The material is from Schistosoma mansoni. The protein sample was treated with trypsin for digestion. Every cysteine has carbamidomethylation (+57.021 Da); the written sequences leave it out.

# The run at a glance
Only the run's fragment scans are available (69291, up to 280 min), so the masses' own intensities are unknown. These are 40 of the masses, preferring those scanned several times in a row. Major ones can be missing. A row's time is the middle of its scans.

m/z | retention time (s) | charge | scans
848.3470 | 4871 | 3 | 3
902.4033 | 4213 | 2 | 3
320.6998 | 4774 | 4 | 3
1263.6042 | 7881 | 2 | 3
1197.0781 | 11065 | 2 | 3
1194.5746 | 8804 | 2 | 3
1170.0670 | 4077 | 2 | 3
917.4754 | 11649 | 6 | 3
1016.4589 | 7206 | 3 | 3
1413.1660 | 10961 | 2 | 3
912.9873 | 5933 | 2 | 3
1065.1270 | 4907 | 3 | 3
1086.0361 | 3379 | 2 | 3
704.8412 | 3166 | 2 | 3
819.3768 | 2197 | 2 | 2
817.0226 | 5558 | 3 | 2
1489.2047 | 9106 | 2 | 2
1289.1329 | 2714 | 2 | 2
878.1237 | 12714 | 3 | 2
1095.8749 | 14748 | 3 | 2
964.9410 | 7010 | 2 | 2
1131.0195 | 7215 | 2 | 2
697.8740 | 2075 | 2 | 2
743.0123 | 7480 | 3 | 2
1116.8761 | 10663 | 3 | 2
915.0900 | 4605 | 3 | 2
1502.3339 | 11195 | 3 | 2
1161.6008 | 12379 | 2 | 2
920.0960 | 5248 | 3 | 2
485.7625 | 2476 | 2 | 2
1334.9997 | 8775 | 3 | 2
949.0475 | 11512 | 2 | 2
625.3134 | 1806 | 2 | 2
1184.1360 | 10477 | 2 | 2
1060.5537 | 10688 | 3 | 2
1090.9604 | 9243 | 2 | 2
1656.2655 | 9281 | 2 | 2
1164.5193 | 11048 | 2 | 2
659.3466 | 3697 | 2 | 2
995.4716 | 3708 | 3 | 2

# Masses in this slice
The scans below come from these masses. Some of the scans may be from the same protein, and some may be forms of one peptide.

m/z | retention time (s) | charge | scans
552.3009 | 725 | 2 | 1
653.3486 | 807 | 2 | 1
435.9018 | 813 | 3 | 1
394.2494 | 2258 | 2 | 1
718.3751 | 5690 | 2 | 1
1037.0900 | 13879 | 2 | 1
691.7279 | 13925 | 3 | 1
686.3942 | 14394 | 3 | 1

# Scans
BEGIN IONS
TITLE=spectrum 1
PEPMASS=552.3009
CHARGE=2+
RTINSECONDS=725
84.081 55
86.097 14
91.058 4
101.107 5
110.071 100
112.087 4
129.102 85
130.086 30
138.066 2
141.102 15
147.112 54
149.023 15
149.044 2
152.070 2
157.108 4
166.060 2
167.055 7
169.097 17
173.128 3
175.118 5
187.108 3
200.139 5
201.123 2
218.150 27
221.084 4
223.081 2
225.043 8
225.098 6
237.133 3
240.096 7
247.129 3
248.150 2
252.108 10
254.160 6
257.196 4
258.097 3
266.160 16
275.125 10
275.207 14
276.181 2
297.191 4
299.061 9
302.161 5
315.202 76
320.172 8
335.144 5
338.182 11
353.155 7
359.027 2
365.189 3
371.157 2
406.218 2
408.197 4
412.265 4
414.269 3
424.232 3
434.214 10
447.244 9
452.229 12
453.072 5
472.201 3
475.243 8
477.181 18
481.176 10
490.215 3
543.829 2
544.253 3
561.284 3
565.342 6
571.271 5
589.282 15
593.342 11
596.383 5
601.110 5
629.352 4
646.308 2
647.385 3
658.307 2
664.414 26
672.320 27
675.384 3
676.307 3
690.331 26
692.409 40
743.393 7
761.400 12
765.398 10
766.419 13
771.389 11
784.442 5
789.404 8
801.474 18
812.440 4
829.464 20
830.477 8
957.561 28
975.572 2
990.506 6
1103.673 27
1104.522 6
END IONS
Suggested sequence: LSHHNTVPAK (high, 99%)
Matched peaks: 147.112 y1, 218.150 y2, 315.202 y3, 414.269 y4, 766.419 y7, 990.506 y9, 201.123 b2, 338.182 b3, 475.243 b4, 589.282 b5, 690.331 b6, 789.404 b7, 129.102 y1-H2O, 130.086 y1-NH3, 200.139 y2-H2O, 297.191 y3-H2O, 320.172 b3-H2O, 571.271 b5-H2O, 672.320 b6-H2O, 771.389 b7-H2O, 173.128 a2, 447.244 a4, 561.284 a5, 761.400 a7, 335.144 internal HNT-H2O, 353.155 internal HNT, 490.215 internal HHNT, 84.081 immonium K-NH3, 86.097 immonium L/I, 101.107 immonium K, 110.071 immonium H

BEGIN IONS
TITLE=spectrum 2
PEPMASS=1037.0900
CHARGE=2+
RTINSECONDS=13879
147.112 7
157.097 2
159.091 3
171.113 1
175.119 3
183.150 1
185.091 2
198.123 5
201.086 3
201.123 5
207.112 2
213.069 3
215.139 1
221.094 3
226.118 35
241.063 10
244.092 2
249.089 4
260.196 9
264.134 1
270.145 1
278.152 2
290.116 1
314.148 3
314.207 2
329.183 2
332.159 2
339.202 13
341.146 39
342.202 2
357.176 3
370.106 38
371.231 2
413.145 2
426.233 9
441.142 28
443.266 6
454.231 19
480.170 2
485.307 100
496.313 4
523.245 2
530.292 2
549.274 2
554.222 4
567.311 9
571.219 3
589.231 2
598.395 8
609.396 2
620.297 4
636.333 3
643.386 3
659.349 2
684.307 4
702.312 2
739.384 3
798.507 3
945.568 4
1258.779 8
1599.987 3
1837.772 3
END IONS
Suggested sequence: M[Oxidation]TPQDLISLLFSLIPQIK (high, 99%)
Matched peaks: 147.112 y1, 260.196 y2, 485.307 y4, 598.395 y5, 798.507 y7, 945.568 y8, 1258.779 y11, 1599.987 y14, 249.089 b2, 589.231 b5, 702.312 b6, 371.231 y3-NH3, 185.091 b2-CH4SO, 571.219 b5-H2O, 684.307 b6-H2O, 221.094 a2, 314.207 internal LIS, 339.202 internal IPQ, 341.146 internal PQD, 342.202 internal DLI, 357.176 internal QDL, 454.231 internal PQDL, 567.311 internal PQDLI

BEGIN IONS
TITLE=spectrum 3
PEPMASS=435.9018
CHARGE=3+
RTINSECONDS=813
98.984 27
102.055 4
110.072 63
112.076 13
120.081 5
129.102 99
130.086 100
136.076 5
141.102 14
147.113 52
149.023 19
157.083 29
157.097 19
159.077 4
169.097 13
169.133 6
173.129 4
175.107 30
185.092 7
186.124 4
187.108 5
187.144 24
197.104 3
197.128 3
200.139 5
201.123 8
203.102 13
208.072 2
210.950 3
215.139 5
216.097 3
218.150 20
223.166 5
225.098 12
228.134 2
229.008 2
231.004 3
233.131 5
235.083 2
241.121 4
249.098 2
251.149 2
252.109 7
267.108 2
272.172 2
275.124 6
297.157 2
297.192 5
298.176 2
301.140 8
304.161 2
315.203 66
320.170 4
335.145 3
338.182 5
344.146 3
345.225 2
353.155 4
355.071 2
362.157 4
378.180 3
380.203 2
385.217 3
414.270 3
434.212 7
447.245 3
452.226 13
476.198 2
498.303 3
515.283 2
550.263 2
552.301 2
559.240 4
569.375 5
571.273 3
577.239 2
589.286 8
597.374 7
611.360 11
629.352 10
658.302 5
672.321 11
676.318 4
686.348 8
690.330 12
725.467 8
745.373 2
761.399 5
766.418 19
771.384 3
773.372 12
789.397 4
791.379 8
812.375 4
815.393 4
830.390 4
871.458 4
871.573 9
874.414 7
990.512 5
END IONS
Against scan 1, the neutral mass is about 202.10 Da heavier. Recurring here: scan 1's y1, y2, y3, y4, y7 and y9. Shifted by that mass: that scan's b5 to 791.379 (b7 here).
Suggested sequence: TTLSHHNTVPAK (high, 99%)
Matched peaks: 147.113 y1, 218.150 y2, 315.203 y3, 414.270 y4, 766.418 y7, 990.512 y9, 552.301 y10++, 203.102 b2, 791.379 b7, 129.102 y1-H2O, 130.086 y1-NH3, 200.139 y2-H2O, 201.123 y2-NH3, 297.192 y3-H2O, 185.092 b2-H2O, 298.176 b3-H2O, 773.372 b7-H2O, 874.414 b8-H2O, 175.107 a2, 141.102 internal PA-CO, 169.097 internal PA, 169.133 internal VP-CO, 187.144 internal TL-CO, 197.104 internal SH-CO, 197.128 internal VP, 215.139 internal TL, 216.097 internal NT, 225.098 internal SH, 252.109 internal HN, 275.124 internal HH, 320.170 internal LSH-H2O, 335.145 internal HNT-H2O, 338.182 internal LSH, 344.146 internal SHH-H2O, 353.155 internal HNT, 362.157 internal SHH, 452.226 internal HNTV, 476.198 internal SHHN, 110.072 immonium H

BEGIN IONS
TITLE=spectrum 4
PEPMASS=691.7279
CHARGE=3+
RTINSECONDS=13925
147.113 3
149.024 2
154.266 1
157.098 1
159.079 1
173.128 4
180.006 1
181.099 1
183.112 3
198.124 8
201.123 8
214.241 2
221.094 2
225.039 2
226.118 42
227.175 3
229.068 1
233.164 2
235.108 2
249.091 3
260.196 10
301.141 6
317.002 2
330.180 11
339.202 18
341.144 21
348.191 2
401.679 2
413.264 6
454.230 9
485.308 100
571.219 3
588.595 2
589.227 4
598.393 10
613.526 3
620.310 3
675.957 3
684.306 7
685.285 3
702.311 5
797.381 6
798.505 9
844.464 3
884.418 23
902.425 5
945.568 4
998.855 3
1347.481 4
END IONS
The same neutral mass as scan 2, at another charge. The peaks in common include scan 2's b5, b6, y1, y2, y4, y5, y7 and y8.
Suggested sequence: M[Oxidation]TPQDLISLLFSLIPQIK (high, 99%)
Matched peaks: 147.113 y1, 260.196 y2, 485.308 y4, 598.393 y5, 798.505 y7, 945.568 y8, 249.091 b2, 589.227 b5, 702.311 b6, 902.425 b8, 571.219 b5-H2O, 684.306 b6-H2O, 685.285 b6-NH3, 797.381 b7-H2O, 884.418 b8-H2O, 221.094 a2, 173.128 internal IS-CO, 183.112 internal IS-H2O, 198.124 internal PQ-CO, 201.123 internal IS, 226.118 internal PQ, 227.175 internal LI, 235.108 internal FS, 330.180 internal LFS-H2O, 339.202 internal IPQ, 341.144 internal PQD, 348.191 internal LFS, 454.230 internal PQDL

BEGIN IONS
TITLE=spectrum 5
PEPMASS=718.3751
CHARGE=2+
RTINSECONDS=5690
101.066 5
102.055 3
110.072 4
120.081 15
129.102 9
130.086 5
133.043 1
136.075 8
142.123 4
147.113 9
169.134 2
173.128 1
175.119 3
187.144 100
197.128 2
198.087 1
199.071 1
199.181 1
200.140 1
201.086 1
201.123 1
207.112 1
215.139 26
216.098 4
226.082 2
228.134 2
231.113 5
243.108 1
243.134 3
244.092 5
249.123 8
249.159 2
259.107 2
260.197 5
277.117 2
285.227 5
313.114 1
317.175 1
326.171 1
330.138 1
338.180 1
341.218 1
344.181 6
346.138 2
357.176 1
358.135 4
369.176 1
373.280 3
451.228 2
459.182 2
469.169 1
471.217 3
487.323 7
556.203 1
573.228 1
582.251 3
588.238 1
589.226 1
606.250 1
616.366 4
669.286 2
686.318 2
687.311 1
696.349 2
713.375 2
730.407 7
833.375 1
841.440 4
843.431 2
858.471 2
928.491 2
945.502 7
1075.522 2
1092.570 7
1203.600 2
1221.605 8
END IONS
Suggested sequence: TIEFSQNENLLK (high, 99%)
Matched peaks: 147.113 y1, 260.197 y2, 373.280 y3, 487.323 y4, 616.366 y5, 730.407 y6, 858.471 y7, 945.502 y8, 1092.570 y9, 1221.605 y10, 215.139 b2, 344.181 b3, 129.102 y1-H2O, 130.086 y1-NH3, 713.375 y6-NH3, 841.440 y7-NH3, 1203.600 y10-H2O, 197.128 b2-H2O, 326.171 b3-H2O, 187.144 a2, 198.087 internal SQ-H2O, 200.140 internal NL-CO, 216.098 internal SQ, 226.082 internal NE-H2O, 228.134 internal NL, 243.108 internal QN, 243.134 internal IE, 244.092 internal NE, 249.123 internal EF-CO, 259.107 internal EF-H2O, 277.117 internal EF, 330.138 internal SQN, 341.218 internal NLL, 357.176 internal ENL, 358.135 internal NEN, 459.182 internal SQNE, 471.217 internal NENL, 102.055 immonium E, 120.081 immonium F

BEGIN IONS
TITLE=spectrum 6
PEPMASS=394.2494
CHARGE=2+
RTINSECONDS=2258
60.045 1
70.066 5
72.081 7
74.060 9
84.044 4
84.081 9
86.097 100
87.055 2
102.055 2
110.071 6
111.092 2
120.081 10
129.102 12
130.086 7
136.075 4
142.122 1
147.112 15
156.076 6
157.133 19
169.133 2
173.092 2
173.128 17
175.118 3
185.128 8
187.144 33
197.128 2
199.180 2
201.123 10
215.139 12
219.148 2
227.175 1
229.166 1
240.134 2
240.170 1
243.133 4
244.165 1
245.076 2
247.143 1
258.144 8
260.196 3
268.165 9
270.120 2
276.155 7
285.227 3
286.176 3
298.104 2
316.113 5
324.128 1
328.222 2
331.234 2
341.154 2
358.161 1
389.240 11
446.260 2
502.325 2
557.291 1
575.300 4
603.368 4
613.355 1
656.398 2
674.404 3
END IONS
Suggested sequence: LATILEK (high, 99%)
Matched peaks: 147.112 y1, 276.155 y2, 389.240 y3, 502.325 y4, 603.368 y5, 674.404 y6, 185.128 b2, 286.176 b3, 129.102 y1-H2O, 130.086 y1-NH3, 258.144 y2-H2O, 656.398 y6-H2O, 268.165 b3-H2O, 157.133 a2, 173.092 internal AT, 187.144 internal TI-CO, 197.128 internal TI-H2O, 199.180 internal IL-CO, 215.139 internal TI, 227.175 internal IL, 243.133 internal LE, 328.222 internal TIL, 74.060 immonium T, 84.044 immonium E-H2O, 84.081 immonium K-NH3, 86.097 immonium L/I, 102.055 immonium E

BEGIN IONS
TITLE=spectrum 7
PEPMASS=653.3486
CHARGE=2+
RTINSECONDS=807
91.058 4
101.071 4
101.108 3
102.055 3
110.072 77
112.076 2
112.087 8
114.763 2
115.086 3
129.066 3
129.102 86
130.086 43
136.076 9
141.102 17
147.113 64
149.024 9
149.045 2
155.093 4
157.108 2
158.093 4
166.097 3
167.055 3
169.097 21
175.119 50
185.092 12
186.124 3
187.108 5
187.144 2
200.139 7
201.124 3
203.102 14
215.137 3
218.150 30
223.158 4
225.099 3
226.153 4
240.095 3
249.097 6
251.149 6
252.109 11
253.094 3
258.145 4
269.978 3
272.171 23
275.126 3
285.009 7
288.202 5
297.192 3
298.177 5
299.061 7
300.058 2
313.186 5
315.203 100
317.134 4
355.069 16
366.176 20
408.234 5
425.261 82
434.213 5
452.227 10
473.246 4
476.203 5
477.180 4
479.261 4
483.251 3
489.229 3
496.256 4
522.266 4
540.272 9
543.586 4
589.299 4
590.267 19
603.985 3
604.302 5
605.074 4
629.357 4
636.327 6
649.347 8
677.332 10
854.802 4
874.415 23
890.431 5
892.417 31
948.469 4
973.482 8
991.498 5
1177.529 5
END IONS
The same neutral mass as scan 3, in a different charge state and at about the same time. Recurring here: that scan's b2, y1, y2 and y3.
Suggested sequence: TTLSHHNTVPAK (high, 99%)
Matched peaks: 147.113 y1, 218.150 y2, 315.203 y3, 629.357 y6, 203.102 b2, 540.272 b5, 677.332 b6, 892.417 b8, 991.498 b9, 496.256 b9++, 129.102 y1-H2O, 130.086 y1-NH3, 200.139 y2-H2O, 201.124 y2-NH3, 297.192 y3-H2O, 185.092 b2-H2O, 298.177 b3-H2O, 522.266 b5-H2O, 874.415 b8-H2O, 973.482 b9-H2O, 141.102 internal PA-CO, 169.097 internal PA, 187.144 internal TL-CO, 215.137 internal TL, 225.099 internal SH, 252.109 internal HN, 275.126 internal HH, 452.227 internal HNTV, 476.203 internal SHHN, 101.108 immonium K, 110.072 immonium H

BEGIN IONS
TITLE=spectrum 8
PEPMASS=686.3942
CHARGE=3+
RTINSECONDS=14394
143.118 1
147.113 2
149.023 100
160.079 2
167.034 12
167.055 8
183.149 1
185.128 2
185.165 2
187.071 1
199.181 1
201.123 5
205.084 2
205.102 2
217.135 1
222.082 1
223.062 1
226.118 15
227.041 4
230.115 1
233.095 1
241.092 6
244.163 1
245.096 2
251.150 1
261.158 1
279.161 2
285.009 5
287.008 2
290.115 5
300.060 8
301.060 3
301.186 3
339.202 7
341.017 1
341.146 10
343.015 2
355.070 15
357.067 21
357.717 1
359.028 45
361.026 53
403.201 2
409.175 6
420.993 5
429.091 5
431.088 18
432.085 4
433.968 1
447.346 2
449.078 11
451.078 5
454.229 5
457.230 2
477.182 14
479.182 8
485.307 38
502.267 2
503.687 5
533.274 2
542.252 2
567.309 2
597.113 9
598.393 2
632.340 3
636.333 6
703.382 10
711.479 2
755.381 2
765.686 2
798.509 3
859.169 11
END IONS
Against scan 4, the neutral mass is about 16.00 Da lighter. Shared peaks include scan 4's y1, y4, y5 and y7. Moved by the same mass: that scan's b2 to 233.095.
Suggested sequence: MTPQDLISLLFSLIPQIK (fairly high, 90%)
Matched peaks: 147.113 y1, 485.307 y4, 598.393 y5, 711.479 y6, 798.509 y7, 233.095 b2, 205.102 a2

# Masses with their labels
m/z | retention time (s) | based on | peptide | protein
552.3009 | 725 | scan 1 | LSHHNTVPAK | Secreted protein (G4VMN2)
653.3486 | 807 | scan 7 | TTLSHHNTVPAK | Secreted protein (G4VMN2)
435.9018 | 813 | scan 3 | TTLSHHNTVPAK | Secreted protein (G4VMN2)
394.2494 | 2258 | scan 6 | LATILEK | Secreted protein (G4VMN2)
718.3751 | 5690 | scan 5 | TIEFSQNENLLK | Secreted protein (G4VMN2)
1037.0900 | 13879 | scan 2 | M[Oxidation]TPQDLISLLFSLIPQIK | Secreted protein (G4VMN2)
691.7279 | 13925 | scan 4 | M[Oxidation]TPQDLISLLFSLIPQIK | Secreted protein (G4VMN2)
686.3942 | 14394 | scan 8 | MTPQDLISLLFSLIPQIK | Secreted protein (G4VMN2)

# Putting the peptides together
- Scans 1, 2, 3, 4, 5, 6, 7 and 8: 5 peptides of Secreted protein (G4VMN2). These scans cover residues 46-55, 75-86 and 113-149 of its 172 residues.